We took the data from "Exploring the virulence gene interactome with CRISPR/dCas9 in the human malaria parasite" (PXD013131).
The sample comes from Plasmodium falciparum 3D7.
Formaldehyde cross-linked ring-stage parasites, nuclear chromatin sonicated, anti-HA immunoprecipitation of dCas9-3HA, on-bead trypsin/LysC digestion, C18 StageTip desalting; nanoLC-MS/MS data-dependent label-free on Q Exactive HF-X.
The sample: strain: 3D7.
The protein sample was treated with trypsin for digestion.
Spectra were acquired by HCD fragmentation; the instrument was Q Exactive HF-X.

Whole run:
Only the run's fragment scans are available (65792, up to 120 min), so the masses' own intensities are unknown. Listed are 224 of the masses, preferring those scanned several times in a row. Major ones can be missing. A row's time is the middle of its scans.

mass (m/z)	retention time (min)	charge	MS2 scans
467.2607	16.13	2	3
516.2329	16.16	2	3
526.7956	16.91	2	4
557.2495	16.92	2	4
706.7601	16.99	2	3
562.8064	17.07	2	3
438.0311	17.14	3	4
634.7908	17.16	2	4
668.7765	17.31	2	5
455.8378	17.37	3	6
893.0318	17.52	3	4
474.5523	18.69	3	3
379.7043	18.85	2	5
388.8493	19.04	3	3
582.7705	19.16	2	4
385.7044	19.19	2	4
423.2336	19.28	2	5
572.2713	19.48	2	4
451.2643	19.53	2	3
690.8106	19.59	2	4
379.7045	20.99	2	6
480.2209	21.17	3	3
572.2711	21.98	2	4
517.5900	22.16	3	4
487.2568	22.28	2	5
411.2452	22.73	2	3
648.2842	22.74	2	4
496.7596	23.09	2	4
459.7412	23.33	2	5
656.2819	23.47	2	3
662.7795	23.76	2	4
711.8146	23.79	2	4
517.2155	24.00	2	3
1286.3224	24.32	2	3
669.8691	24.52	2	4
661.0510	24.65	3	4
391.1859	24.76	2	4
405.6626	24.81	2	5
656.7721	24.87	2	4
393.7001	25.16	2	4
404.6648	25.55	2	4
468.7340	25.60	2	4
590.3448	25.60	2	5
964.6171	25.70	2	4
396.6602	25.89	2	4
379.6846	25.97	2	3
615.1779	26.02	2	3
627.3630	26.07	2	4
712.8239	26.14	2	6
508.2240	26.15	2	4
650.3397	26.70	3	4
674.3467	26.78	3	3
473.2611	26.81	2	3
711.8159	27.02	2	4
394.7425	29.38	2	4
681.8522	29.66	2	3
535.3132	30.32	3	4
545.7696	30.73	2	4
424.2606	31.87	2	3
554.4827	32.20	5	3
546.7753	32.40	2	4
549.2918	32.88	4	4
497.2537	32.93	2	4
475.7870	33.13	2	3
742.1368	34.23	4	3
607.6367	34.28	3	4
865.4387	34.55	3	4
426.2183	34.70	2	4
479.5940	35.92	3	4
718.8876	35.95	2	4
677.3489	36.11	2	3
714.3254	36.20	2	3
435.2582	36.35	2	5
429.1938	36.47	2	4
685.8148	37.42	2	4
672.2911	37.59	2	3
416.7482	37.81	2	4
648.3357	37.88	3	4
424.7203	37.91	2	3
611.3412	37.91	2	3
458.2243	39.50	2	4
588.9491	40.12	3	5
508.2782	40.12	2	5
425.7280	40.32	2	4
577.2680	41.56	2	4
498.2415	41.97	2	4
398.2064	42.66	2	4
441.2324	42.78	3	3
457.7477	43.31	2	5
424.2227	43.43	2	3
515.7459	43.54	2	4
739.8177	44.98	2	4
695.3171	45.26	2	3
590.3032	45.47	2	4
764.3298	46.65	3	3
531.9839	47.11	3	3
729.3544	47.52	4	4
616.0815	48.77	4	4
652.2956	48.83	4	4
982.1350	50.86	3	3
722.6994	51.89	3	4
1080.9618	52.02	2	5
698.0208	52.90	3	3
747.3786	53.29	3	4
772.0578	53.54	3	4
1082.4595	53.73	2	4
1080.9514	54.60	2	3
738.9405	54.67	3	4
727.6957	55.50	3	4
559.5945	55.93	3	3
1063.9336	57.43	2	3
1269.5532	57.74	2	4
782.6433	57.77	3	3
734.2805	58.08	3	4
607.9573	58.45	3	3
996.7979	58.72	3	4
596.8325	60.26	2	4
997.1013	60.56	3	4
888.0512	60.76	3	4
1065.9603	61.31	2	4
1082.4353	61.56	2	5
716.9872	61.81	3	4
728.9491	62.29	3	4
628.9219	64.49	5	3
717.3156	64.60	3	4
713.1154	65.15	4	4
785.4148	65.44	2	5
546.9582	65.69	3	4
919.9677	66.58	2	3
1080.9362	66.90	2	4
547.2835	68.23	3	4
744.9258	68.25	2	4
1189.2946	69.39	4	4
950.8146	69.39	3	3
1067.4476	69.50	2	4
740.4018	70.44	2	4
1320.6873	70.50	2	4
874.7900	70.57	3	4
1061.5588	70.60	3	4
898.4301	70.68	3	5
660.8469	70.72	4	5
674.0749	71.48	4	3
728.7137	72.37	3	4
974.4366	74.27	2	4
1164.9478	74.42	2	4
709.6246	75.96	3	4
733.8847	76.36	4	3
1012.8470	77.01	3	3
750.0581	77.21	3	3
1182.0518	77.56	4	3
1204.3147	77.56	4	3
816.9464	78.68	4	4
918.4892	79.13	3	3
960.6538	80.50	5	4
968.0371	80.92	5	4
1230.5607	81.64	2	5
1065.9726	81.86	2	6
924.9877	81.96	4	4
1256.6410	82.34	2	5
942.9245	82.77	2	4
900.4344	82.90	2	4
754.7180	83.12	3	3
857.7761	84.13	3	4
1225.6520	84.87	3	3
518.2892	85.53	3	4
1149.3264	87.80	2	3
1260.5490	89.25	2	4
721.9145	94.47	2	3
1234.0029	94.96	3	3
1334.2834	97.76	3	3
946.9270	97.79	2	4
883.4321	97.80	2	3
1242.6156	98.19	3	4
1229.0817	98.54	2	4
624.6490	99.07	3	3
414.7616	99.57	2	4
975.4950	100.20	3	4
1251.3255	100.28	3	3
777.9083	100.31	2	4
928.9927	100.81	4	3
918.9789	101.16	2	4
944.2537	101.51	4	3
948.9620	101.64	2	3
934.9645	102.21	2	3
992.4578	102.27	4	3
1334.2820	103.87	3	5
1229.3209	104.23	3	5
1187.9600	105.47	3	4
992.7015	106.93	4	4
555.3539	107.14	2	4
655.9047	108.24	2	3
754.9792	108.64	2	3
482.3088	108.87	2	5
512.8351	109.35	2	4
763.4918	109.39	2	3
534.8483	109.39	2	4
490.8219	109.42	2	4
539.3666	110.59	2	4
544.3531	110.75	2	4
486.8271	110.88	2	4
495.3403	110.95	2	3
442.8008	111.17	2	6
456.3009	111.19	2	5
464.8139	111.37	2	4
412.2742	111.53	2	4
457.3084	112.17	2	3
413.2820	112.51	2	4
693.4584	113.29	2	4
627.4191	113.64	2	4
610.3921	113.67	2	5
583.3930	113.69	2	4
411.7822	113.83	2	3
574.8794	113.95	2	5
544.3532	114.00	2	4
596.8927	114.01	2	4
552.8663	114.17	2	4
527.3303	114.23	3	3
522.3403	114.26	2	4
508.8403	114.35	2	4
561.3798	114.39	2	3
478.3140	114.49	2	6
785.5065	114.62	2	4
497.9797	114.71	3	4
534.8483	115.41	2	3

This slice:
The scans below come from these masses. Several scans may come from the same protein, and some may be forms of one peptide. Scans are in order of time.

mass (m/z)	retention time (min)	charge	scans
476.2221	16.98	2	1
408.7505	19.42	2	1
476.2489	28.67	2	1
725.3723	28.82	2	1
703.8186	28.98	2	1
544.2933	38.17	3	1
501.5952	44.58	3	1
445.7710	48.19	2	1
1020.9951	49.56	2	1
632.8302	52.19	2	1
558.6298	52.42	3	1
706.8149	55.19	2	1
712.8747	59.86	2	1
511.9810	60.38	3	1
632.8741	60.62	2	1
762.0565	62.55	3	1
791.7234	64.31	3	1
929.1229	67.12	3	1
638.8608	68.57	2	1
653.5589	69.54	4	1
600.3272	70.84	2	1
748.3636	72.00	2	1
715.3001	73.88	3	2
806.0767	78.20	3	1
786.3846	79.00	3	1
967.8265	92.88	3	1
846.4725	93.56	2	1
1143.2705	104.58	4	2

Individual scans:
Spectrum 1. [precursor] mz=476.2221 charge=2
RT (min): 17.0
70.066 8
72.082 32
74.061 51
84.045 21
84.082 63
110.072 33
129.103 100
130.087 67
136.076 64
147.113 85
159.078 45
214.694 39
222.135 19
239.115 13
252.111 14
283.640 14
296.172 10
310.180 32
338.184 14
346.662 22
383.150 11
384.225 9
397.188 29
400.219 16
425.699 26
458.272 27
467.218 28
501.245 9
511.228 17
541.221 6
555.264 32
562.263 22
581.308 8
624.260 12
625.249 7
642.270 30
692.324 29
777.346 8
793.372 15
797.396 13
Candidate sequences:
* TGTHNMYK, probability 0.99
Source protein: 60S ribosomal protein L18a (PF3D7_1341200, Q8IDS6)
Fragment matches:
74.06,a1
84.08,Imm-K-NH3
110.07,Imm-H
129.10,y1-H2O
130.09,y1-NH3
136.08,Imm-Y
147.11,y1
159.08,b2
239.12,internal TH
252.11,internal HN
310.18,y2
346.66,y5²⁺
383.15,internal HNM
397.19,b4
425.70,y7²⁺
467.22,precursor-H2O²⁺
511.23,b5
555.26,y4
624.26,b6-H2O
625.25,b6-NH3
642.27,b6
692.32,y5
793.37,y6

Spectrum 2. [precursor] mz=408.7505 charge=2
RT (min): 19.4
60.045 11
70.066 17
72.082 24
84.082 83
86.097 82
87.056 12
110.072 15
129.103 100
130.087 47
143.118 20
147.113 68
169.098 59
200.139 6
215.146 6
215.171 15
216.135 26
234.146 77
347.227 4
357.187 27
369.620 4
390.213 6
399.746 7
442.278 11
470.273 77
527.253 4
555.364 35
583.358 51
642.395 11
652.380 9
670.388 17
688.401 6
Candidate sequences:
* RAEIISK, probability 0.60
Fragment matches:
60.05,Imm-S
84.08,Imm-K-NH3
86.10,Imm-L/I
129.10,y1-H2O
130.09,y1-NH3
147.11,y1
216.14,y2-H2O
234.15,y2
347.23,y3
357.19,b3
399.75,precursor-H2O²⁺
442.28,a4
470.27,b4
555.36,a5
583.36,b5
642.40,a6
652.38,b6-H2O
670.39,b6

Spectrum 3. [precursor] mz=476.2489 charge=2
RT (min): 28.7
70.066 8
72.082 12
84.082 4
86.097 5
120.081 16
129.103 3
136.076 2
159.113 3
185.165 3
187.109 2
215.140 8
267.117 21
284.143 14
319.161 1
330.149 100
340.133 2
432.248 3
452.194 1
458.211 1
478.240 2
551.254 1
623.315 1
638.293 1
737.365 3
Candidate sequences:
* VSVAHENPV, probability 0.90
Source protein: Palmitoyltransferase (PF3D7_0609800, C6KSU5)
Fragment matches:
70.07,Imm-P
72.08,Imm-V
159.11,a2
187.11,b2
215.14,y2
623.32,b6
737.37,b7

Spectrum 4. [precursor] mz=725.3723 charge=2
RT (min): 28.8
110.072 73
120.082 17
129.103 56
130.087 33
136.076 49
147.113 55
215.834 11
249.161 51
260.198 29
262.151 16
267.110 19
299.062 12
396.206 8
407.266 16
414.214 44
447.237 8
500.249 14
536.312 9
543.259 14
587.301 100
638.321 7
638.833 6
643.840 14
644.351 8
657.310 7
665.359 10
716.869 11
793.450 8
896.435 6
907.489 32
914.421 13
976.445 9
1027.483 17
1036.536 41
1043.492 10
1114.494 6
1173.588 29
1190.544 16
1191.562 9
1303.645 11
Candidate sequences:
* YLHENKEEFLK, probability 0.99
Source protein: Phosphoethanolamine N-methyltransferase (PMT, Q8IDQ9)
Fragment matches:
110.07,Imm-H
120.08,Imm-F
129.10,y1-H2O
130.09,y1-NH3
136.08,Imm-Y
147.11,y1
249.16,a2
260.20,y2
267.11,internal HE
396.21,b3-H2O
407.27,y3
414.21,b3
536.31,y4
543.26,b4
587.30,y9²⁺
643.84,y10²⁺
657.31,b5
665.36,y5
716.87,precursor-NH3²⁺
793.45,y6
896.44,b7-H2O
907.49,y7
1036.54,y8
1043.49,b8
1173.59,y9
1190.54,b9
1303.65,b10

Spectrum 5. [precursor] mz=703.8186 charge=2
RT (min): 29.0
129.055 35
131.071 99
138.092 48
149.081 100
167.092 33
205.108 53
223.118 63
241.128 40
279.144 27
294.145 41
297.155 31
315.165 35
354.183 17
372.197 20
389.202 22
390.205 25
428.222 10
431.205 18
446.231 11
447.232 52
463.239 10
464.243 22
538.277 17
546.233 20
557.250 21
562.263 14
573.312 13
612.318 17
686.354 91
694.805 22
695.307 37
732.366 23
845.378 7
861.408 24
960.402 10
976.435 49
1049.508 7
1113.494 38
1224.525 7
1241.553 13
Candidate sequences: no reliable match

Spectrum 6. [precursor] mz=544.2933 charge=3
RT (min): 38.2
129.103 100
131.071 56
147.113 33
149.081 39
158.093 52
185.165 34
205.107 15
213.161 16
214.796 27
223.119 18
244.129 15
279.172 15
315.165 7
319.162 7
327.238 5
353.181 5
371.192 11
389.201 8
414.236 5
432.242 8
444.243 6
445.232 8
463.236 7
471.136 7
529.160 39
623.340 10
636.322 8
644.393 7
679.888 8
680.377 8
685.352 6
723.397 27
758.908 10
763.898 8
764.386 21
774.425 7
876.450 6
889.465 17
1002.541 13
Candidate sequences:
* NASLDKIDEELQKK, probability 0.99
Source protein: Early transcribed membrane protein 5 (PF3D7_0532100, A0A5K1K7X4)
Fragment matches:
129.10,y1-H2O
147.11,y1
158.09,a2
315.17,b6²⁺
353.18,internal ELQ-H2O
371.19,internal ELQ
444.24,internal SLDK
445.23,y7²⁺
623.34,y10²⁺
679.89,y11²⁺
723.40,y12²⁺
758.91,y13²⁺
774.43,y6
889.47,y7
1002.54,y8

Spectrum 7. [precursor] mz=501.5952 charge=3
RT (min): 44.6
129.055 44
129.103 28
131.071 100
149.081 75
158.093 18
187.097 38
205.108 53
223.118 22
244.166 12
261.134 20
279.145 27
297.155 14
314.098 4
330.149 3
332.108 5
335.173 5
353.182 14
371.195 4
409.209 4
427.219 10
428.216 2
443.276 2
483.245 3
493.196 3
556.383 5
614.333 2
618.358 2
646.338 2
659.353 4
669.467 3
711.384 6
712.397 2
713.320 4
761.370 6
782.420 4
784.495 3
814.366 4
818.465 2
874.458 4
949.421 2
Against scan 6, this peptide measures about 128.09 Da lighter. Moved by the same mass, divided by the ion's charge: scan 6's y6 to 646.34 (y5 here), y7 to 761.37 (y6 here), y8 to 874.46 (y7 here), y12²⁺ to 659.35 (y11²⁺ here).
Candidate sequences:
* NASLDKIDEELQK, probability 0.90
Source protein: Early transcribed membrane protein 5 (PF3D7_0532100, A0A5K1K7X4)
Fragment matches:
129.10,y1-H2O
158.09,a2
646.34,y5
659.35,y11²⁺
761.37,y6
874.46,y7

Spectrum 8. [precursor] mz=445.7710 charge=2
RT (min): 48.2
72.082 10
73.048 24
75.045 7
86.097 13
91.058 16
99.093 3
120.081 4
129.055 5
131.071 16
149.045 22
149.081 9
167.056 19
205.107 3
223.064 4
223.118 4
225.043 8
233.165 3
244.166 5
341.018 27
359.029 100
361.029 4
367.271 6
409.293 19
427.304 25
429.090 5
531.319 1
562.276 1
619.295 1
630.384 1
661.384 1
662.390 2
Candidate sequences:
* LFVSSIPK, probability 0.90
Source protein: CUGBP Elav-like family member 2, putative (PF3D7_1409800, Q8ILZ7)
Fragment matches:
72.08,Imm-V
86.10,Imm-L/I
120.08,Imm-F
233.17,a2
244.17,y2
531.32,y5
630.38,y6

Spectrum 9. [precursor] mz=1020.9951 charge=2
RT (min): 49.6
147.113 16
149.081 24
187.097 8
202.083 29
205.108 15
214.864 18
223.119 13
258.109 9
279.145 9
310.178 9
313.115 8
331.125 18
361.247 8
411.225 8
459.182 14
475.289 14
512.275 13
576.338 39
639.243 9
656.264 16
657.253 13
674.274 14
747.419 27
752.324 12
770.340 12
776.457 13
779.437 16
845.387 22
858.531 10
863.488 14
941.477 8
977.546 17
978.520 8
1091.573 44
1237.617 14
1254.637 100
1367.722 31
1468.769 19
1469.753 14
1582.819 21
Candidate sequences:
* NSEQNTIYNNSSITNTIK, probability 0.99
Source protein: CCAAT-box DNA binding protein subunit B (PF3D7_0618000, C6KT20)
Fragment matches:
147.11,y1
202.08,b2
258.11,internal EQ
313.12,b3-H2O
331.13,b3
361.25,y3
459.18,b4
475.29,y4
576.34,y5
656.26,b6-H2O
657.25,b6-NH3
674.27,b6
770.34,b7-NH3
776.46,y7
863.49,y8
1091.57,y10
1237.62,y11-NH3
1254.64,y11
1367.72,y12
1468.77,y13
1582.82,y14

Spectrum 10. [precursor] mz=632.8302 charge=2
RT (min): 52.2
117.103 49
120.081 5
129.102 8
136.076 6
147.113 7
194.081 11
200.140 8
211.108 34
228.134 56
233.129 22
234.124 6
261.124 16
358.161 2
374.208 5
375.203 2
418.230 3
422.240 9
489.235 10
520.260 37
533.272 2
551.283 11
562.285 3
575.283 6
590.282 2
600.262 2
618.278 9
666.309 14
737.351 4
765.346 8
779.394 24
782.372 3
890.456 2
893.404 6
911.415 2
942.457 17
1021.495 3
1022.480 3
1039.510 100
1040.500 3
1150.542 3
Candidate sequences:
* NLFTNIGSPSSK, probability 0.50
* NFLTNIGSPSSK, probability 0.20
Fragment matches under the best match:
120.08,Imm-F
129.10,y1-H2O
147.11,y1
200.14,a2
211.11,b2-NH3
228.13,b2
375.20,b3
418.23,y4
562.29,y6
890.46,y9

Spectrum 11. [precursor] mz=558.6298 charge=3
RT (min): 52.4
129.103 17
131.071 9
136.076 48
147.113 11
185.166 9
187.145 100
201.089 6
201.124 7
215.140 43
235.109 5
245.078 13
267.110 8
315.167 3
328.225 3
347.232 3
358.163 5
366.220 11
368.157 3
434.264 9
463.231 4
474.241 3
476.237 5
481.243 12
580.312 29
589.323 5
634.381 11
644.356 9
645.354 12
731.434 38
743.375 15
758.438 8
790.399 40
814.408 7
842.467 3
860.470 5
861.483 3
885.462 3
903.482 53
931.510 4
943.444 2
Candidate sequences:
* HETLVYAEPSISSLK, probability 0.99
Source protein: glutamate--tRNA ligase (PF3D7_1349200, Q8IDK7)
Fragment matches:
129.10,y1-H2O
136.08,Imm-Y
147.11,y1
187.15,internal TL-CO
201.09,internal AE
201.12,internal SI
215.14,internal TL
235.11,internal YA
267.11,b2
347.23,y3
366.22,y7²⁺
368.16,b3
434.26,y4
463.23,b4-H2O
481.24,b4
580.31,b5
634.38,y6
645.35,y12-NH3²⁺
731.43,y7
743.38,b6
814.41,b7
842.47,y8-H2O
860.47,y8
931.51,y9
943.44,b8

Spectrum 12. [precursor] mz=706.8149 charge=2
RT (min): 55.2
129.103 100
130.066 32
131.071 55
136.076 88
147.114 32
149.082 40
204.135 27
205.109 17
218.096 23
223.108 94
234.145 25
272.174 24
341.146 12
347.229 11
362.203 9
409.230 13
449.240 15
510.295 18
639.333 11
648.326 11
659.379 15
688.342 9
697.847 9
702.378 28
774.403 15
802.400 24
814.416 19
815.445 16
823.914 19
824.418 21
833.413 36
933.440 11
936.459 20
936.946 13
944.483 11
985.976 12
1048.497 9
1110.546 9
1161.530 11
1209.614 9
Candidate sequences:
* SYNNMYEYLSK as its M+1 isotope, probability 0.99
Source protein: Uncharacterized protein (PF3D7_0212500, O96205)
Fragment matches:
129.10,y1-H2O
136.08,Imm-Y
147.11,y1
223.11,a2
234.15,y2
347.23,y3
510.30,y4
639.33,y5
802.40,y6
933.44,y7
1161.53,y9

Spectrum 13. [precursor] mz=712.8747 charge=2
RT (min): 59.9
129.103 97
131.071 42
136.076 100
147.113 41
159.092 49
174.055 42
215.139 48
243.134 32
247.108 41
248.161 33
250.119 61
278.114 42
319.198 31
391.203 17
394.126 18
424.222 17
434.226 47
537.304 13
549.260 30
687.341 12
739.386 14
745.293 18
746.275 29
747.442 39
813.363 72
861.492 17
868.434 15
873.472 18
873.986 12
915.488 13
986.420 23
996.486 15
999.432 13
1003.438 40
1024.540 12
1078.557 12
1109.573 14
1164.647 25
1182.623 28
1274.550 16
Candidate sequences:
* IEGTYNPLLNYK, probability 0.99
Source protein: U2 small nuclear ribonucleoprotein B'', putative (PF3D7_0935000, Q8I2G9)
Fragment matches:
129.10,y1-H2O
136.08,Imm-Y
147.11,y1
215.14,a2
243.13,b2
424.22,y3
537.30,y4
747.44,y6
861.49,y7
1024.54,y8
1182.62,y10

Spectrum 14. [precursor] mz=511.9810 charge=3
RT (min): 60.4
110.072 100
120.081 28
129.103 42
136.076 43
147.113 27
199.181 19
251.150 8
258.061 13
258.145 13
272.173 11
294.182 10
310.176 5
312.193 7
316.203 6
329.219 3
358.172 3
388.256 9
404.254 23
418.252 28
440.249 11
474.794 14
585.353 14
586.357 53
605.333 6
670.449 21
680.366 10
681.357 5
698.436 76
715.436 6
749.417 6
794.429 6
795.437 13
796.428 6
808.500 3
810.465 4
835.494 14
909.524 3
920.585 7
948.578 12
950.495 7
Candidate sequences:
* LRFPALHLPTLQK, probability 0.99
Source protein: 60S ribosomal protein L18a (PF3D7_1341200, Q8IDS6)
Fragment matches:
110.07,Imm-H
120.08,Imm-F
129.10,y1-H2O
147.11,y1
251.15,internal LH
258.15,y2-NH3
294.18,internal LPT-H2O
312.19,internal LPT
388.26,y3
418.25,b7²⁺
440.25,internal PTLQ
474.79,b8²⁺
585.35,b5
586.36,y5
698.44,b6
835.49,b7
920.59,a8
948.58,b8

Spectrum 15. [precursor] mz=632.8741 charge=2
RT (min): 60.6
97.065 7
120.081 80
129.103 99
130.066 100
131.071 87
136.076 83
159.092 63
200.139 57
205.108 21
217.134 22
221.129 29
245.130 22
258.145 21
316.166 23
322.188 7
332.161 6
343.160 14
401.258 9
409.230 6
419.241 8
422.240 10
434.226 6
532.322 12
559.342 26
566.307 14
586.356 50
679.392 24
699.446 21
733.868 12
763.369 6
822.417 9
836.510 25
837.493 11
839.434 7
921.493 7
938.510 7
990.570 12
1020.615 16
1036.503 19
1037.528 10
Relative to scan 14, the neutral mass is about 269.19 Da lighter. Recurring here: scan 14's y5. Moved by the same mass: that scan's b5 to 316.17 (b3 here), b7 to 566.31 (b5 here), b8 to 679.39 (b6 here).
Candidate sequences:
* FPALHLPTLQK, probability 0.99
Source protein: 60S ribosomal protein L18a (PF3D7_1341200, Q8IDS6)
Fragment matches:
120.08,Imm-F
129.10,y1-H2O
217.13,a2
245.13,b2
258.15,y2-NH3
316.17,b3
322.19,internal ALH
419.24,internal PALH
532.32,internal PALHL
559.34,y10²⁺
566.31,b5
586.36,y5
679.39,b6
699.45,y6
836.51,y7
990.57,b9
1020.62,y9

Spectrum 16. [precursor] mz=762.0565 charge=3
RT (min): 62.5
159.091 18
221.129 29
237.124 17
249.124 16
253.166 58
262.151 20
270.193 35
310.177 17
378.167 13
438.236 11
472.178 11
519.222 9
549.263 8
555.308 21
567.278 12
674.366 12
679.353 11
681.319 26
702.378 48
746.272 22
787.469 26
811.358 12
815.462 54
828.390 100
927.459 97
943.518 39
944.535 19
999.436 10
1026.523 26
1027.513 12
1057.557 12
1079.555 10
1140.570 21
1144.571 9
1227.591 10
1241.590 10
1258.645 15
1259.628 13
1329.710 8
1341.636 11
Candidate sequences:
* LRPGMFIQNSNVVFNEQYK, probability 0.99
Source protein: Calcium-dependent protein kinase 4 (CDPK4, Q8IBS5)
Fragment matches:
253.17,b2-NH3
270.19,b2
310.18,y2
438.24,y3
519.22,internal FNEQ
549.26,y4-H2O
555.31,b5
567.28,y4
679.35,b12²⁺
681.32,y5
702.38,b6
787.47,a7
811.36,y6-NH3
815.46,b7
828.39,y6
927.46,y7
943.52,b8
1026.52,y8
1057.56,b9
1140.57,y9
1227.59,y10
1258.65,b11
1341.64,y11

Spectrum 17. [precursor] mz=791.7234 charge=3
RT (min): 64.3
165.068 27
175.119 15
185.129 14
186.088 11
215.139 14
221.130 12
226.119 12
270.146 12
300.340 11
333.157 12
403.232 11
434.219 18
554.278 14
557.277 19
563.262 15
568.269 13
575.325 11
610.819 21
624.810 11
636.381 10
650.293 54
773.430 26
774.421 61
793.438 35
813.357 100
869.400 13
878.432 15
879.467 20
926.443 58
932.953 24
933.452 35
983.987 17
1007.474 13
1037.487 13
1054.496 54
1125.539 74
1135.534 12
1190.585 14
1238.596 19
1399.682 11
Candidate sequences:
* EFRDTTKEGAIAQLYSEMAGR, probability 0.99
Source protein: 60S ribosomal protein L18a (PF3D7_1341200, Q8IDS6)
Fragment matches:
175.12,y1
185.13,internal AI
434.22,y4
563.26,y5
568.27,b10²⁺
610.82,y11-H2O²⁺
624.81,b11²⁺
650.29,y6
813.36,y7
878.43,b7
926.44,y8
1007.47,b8
1037.49,y9-NH3
1054.50,y9
1125.54,y10
1135.53,b10
1238.60,y11

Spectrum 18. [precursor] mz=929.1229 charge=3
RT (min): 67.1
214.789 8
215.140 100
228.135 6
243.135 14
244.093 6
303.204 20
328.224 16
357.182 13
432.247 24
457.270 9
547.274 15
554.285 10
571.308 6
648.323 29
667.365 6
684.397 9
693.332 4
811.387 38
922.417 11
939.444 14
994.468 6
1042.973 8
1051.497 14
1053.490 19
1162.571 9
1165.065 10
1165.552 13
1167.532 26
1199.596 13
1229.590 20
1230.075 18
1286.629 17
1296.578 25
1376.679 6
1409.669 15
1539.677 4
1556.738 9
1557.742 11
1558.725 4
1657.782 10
Candidate sequences:
* TLIENLNSDKTFLENNQYTDEGVK, probability 0.99
Source protein: Phosphoethanolamine N-methyltransferase (PMT, Q8IDQ9)
Fragment matches:
215.14,b2
228.14,internal NL
243.14,internal IE
244.09,internal EN
303.20,y3
328.22,b3
357.18,internal IEN
432.25,y4
457.27,b4
547.27,y5
554.29,b5-NH3
571.31,b5
648.32,y6
667.37,b6-NH3
684.40,b6
811.39,y7
922.42,y8-NH3
939.44,y8
994.47,y17²⁺
1042.97,y18-NH3²⁺
1051.50,y18²⁺
1053.49,y9
1165.07,y20²⁺
1167.53,y10
1229.59,y21²⁺
1296.58,y11
1409.67,y12
1556.74,y13
1557.74,y13 isotope
1657.78,y14

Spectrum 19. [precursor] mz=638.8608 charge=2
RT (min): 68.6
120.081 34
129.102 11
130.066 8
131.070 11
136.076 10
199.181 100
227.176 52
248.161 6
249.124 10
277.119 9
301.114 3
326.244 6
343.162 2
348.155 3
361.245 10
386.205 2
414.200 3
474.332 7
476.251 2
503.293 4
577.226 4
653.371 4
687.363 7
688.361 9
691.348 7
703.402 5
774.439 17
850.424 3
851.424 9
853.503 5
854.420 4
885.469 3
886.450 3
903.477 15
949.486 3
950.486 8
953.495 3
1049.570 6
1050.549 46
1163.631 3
Candidate sequences:
* IIFEANDILTK, probability 0.99
Source protein: Phosphoethanolamine N-methyltransferase (PMT, Q8IDQ9)
Fragment matches:
120.08,Imm-F
129.10,y1-H2O
199.18,a2
227.18,b2
248.16,y2
249.12,internal FE-CO
277.12,internal FE
301.11,internal AND
343.16,internal NDI
348.16,internal FEA
361.25,y3
414.20,internal ANDI
474.33,y4
503.29,b4
688.36,b6
703.40,y6
774.44,y7
885.47,y8-H2O
886.45,y8-NH3
903.48,y8
1050.55,y9
1163.63,y10
Looks chimeric with: LLVVYPWTQR/2 at m/z 637.87, with b3 326.24, y5 687.36, y6 850.42, y7 949.49

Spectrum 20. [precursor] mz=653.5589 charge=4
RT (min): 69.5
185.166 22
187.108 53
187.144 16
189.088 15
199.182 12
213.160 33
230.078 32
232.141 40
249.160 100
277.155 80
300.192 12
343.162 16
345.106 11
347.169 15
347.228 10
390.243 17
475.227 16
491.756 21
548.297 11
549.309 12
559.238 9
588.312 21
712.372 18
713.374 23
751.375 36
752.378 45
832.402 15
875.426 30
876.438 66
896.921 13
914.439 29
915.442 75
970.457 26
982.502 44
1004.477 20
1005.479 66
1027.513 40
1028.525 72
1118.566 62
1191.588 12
Candidate sequences:
* TDDNIIFEFQKEHMNDINYPK, probability 0.60
Source protein: CCAAT-box DNA binding protein subunit B (PF3D7_0618000, C6KT20), if the peptide is right
Fragment matches:
189.09,a2
559.24,b5
832.40,y13²⁺
896.92,y14²⁺
970.46,y15²⁺
Looks chimeric with: SVIEYYAMLSK/2 at m/z 652.34, with b2 187.11, b3 300.19, y3 347.23, y5 549.31, y6 712.37, y8 1004.48

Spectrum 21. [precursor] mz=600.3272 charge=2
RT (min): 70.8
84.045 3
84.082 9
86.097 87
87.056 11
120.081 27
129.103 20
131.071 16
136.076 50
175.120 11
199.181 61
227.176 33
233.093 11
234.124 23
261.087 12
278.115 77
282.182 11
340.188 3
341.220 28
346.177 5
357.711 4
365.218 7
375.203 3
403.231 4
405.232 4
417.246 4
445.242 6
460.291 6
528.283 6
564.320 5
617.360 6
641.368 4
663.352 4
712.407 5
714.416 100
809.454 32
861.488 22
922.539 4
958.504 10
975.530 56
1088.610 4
Candidate sequences:
* YNIPALYFAK, probability 0.99
Source protein: Actin-related protein, putative (PF3D7_1422800, Q8ILM5)
Fragment matches:
84.08,Imm-K-NH3
86.10,Imm-L/I
87.06,Imm-N
120.08,Imm-F
129.10,y1-H2O
136.08,Imm-Y
261.09,b2-NH3
278.12,b2
282.18,internal IPA
365.22,y3
405.23,y7²⁺
445.24,internal PALY
528.28,y4
641.37,y5
663.35,internal PALYFA
712.41,y6
809.45,y7
922.54,y8

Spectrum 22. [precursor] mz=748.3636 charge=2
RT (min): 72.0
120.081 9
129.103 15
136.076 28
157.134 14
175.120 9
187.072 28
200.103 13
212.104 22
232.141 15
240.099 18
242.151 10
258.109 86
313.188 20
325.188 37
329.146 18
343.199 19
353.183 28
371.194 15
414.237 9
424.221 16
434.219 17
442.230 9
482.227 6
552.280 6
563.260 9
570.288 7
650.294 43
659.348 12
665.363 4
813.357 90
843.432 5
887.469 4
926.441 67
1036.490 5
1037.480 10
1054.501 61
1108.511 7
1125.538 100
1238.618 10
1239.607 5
Compared with scan 17, this peptide measures about 877.44 Da lighter. The peaks in common include scan 17's y4, y5, y6, y7, y8, y9, y10 and y11.
Candidate sequences:
* EGAIAQLYSEMAGR, probability 0.99
Source protein: 60S ribosomal protein L18a (PF3D7_1341200, Q8IDS6)
Fragment matches:
136.08,Imm-Y
175.12,y1
187.07,b2
200.10,internal AQ
232.14,y2
240.10,b3-H2O
242.15,internal QL
258.11,b3
313.19,internal IAQ
343.20,a4
353.18,b4-H2O
371.19,b4
414.24,a5
424.22,b5-H2O
434.22,y4
442.23,b5
552.28,b6-H2O
563.26,y5
570.29,b6
650.29,y6
665.36,b7-H2O
813.36,y7
926.44,y8
1036.49,y9-H2O
1037.48,y9-NH3
1054.50,y9
1108.51,y10-NH3
1125.54,y10
1238.62,y11

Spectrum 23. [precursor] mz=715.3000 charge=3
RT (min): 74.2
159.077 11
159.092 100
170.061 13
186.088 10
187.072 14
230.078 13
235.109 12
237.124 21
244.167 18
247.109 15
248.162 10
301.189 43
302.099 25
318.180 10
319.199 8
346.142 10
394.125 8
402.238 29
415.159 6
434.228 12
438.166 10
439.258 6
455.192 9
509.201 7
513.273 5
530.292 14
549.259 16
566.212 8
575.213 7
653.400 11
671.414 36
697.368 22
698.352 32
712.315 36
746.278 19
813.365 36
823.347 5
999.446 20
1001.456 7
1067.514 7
Candidate sequences: no peptide assigned

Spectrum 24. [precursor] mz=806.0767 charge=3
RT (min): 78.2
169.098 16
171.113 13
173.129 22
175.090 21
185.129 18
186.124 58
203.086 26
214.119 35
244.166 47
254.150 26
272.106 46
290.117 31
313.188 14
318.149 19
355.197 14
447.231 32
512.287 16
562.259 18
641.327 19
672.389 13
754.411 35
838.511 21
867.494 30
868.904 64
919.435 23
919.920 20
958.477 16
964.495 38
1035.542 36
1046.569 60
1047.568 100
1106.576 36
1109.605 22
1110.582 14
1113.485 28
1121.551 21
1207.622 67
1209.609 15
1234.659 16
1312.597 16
Candidate sequences:
* NVVSKDLSDYWNQLLEVEHK, probability 0.90
Source protein: Phosphoethanolamine N-methyltransferase (PMT, Q8IDQ9)
Fragment matches:
186.12,a2
214.12,b2
313.19,b3
512.29,y4
641.33,y5
754.41,y6
867.49,y7
1109.61,y9
1121.55,b10

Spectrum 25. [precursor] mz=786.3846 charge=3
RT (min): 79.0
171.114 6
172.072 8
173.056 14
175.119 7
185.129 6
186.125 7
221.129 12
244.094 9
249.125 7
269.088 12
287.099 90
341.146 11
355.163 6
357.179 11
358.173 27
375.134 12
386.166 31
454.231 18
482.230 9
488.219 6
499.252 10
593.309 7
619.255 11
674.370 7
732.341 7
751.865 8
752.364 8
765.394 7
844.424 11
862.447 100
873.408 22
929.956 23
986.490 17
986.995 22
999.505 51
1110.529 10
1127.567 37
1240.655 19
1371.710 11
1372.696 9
Candidate sequences:
* DGNVLLNEMMIQHPTASMLSR, probability 0.99
Source protein: T-complex protein 1 subunit zeta (PF3D7_0608700, C6KST5)
Fragment matches:
172.07,internal GN
173.06,b2
175.12,y1
244.09,internal NE
269.09,b3-H2O
287.10,b3
357.18,internal LNE
358.17,a4
375.13,internal NEM
386.17,b4
482.23,b5-NH3
488.22,internal LNEM
499.25,b5
593.31,y5
751.87,y13²⁺
752.36,y13²⁺ isotope
765.39,y7
862.45,y8
873.41,y15²⁺
929.96,y16²⁺
986.49,y17²⁺
987.00,y17²⁺ isotope
999.51,y9
1110.53,y10-NH3
1127.57,y10
1240.66,y11

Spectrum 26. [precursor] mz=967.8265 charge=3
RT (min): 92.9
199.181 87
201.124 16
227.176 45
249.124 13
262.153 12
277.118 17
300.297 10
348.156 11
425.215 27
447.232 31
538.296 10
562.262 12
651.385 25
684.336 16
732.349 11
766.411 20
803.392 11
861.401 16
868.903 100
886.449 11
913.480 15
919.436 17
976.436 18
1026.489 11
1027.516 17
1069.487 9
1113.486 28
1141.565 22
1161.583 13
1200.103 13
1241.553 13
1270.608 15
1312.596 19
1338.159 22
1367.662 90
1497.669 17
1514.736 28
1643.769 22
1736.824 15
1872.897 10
Candidate sequences:
* IIFEANDILTKEFPENNFDLIYSR, probability 0.99
Source protein: Phosphoethanolamine N-methyltransferase (PMT, Q8IDQ9)
Fragment matches:
199.18,a2
227.18,b2
249.12,internal FE-CO
262.15,y2
277.12,internal FE
348.16,internal FEA
425.22,y3
538.30,y4
651.39,y5
684.34,y11²⁺
766.41,y6
803.39,b7
886.45,y14²⁺
913.48,y7
1027.52,y8
1141.57,y9
1200.10,y20²⁺
1270.61,y10
1338.16,y22²⁺
1367.66,y11
1514.74,y12
1643.77,y13
1872.90,y15

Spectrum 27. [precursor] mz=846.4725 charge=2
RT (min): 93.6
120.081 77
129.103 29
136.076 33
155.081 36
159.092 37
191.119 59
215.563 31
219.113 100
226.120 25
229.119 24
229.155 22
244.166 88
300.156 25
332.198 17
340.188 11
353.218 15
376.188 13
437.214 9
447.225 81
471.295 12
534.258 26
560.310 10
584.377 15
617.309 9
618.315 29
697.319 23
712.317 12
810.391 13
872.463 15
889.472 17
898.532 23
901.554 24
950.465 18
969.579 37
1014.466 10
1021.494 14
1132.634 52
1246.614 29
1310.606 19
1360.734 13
Candidate sequences:
* FALDIYANSLLNIPK, probability 0.99
Source protein: T-complex protein 1 subunit zeta (PF3D7_0608700, C6KST5)
Fragment matches:
120.08,Imm-F
129.10,y1-H2O
136.08,Imm-Y
191.12,a2
219.11,b2
229.12,internal LD
244.17,y2
300.16,internal ALD
332.20,b3
447.23,b4
471.30,y4
560.31,b5
584.38,y5
898.53,y8
969.58,y9
1132.63,y10
1360.73,y12

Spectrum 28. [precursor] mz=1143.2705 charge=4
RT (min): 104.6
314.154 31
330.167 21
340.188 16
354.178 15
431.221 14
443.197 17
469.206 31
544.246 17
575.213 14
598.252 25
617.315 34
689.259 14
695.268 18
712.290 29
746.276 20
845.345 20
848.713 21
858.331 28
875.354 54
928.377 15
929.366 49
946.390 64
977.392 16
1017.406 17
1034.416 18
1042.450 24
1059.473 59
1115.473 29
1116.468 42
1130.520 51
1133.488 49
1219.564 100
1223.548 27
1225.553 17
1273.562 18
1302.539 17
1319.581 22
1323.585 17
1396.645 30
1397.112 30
Candidate sequences: unknown

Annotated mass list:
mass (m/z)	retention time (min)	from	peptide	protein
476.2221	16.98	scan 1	TGTHNMYK	60S ribosomal protein L18a (Q8IDS6)
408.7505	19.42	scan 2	RAEIISK (uncertain)	-
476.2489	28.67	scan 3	VSVAHENPV	Palmitoyltransferase (C6KSU5)
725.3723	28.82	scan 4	YLHENKEEFLK	PMT
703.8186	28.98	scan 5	unknown	-
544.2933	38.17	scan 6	NASLDKIDEELQKK	Early transcribed membrane protein 5 (A0A5K1K7X4)
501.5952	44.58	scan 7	NASLDKIDEELQK	Early transcribed membrane protein 5 (A0A5K1K7X4)
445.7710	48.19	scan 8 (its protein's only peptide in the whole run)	LFVSSIPK	CUGBP Elav-like family member 2, putative (Q8ILZ7) (rests on one peptide)
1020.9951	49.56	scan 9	NSEQNTIYNNSSITNTIK	CCAAT-box DNA binding protein subunit B (C6KT20)
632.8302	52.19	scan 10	NLFTNIGSPSSK (uncertain)	-
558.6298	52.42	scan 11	HETLVYAEPSISSLK	glutamate--tRNA ligase (Q8IDK7)
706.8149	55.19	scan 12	SYNNMYEYLSK as its M+1 isotope	Uncharacterized protein (O96205)
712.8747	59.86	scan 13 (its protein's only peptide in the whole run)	IEGTYNPLLNYK	U2 small nuclear ribonucleoprotein B'', putative (Q8I2G9) (rests on one peptide)
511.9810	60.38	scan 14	LRFPALHLPTLQK	60S ribosomal protein L18a (Q8IDS6)
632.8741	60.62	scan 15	FPALHLPTLQK	60S ribosomal protein L18a (Q8IDS6)
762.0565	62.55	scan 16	LRPGMFIQNSNVVFNEQYK	CDPK4
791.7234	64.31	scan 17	EFRDTTKEGAIAQLYSEMAGR	60S ribosomal protein L18a (Q8IDS6)
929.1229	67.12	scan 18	TLIENLNSDKTFLENNQYTDEGVK	PMT
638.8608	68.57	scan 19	IIFEANDILTK	PMT
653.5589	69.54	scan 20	TDDNIIFEFQKEHMNDINYPK (uncertain)	CCAAT-box DNA binding protein subunit B (C6KT20), if the peptide is right
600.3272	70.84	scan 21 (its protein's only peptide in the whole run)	YNIPALYFAK	Actin-related protein, putative (Q8ILM5) (rests on one peptide)
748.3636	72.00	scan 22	EGAIAQLYSEMAGR	60S ribosomal protein L18a (Q8IDS6)
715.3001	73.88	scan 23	unknown	-
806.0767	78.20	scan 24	NVVSKDLSDYWNQLLEVEHK	PMT
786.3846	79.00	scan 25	DGNVLLNEMMIQHPTASMLSR	T-complex protein 1 subunit zeta (C6KST5)
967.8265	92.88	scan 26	IIFEANDILTKEFPENNFDLIYSR	PMT
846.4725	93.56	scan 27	FALDIYANSLLNIPK	T-complex protein 1 subunit zeta (C6KST5)
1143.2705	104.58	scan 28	unknown	-

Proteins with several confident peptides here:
- Scans 1, 14, 15, 17 and 22: 5 peptides of 60S ribosomal protein L18a (PF3D7_1341200, Q8IDS6). These scans cover residues 94-122 and 156-168 of its 184 residues.
- Scans 4, 18, 19, 24 and 26: 5 peptides of Phosphoethanolamine N-methyltransferase (PMT, Q8IDQ9). These scans cover residues 2-25, 104-127 and 200-230 of its 266 residues.
- Scans 6 and 7: 2 peptides of Early transcribed membrane protein 5 (PF3D7_0532100, A0A5K1K7X4). These scans cover residues 92-105 of its 181 residues.
- Scans 25 and 27: 2 peptides of T-complex protein 1 subunit zeta (PF3D7_0608700, C6KST5). These scans cover residues 58-78 and 445-459 of its 543 residues.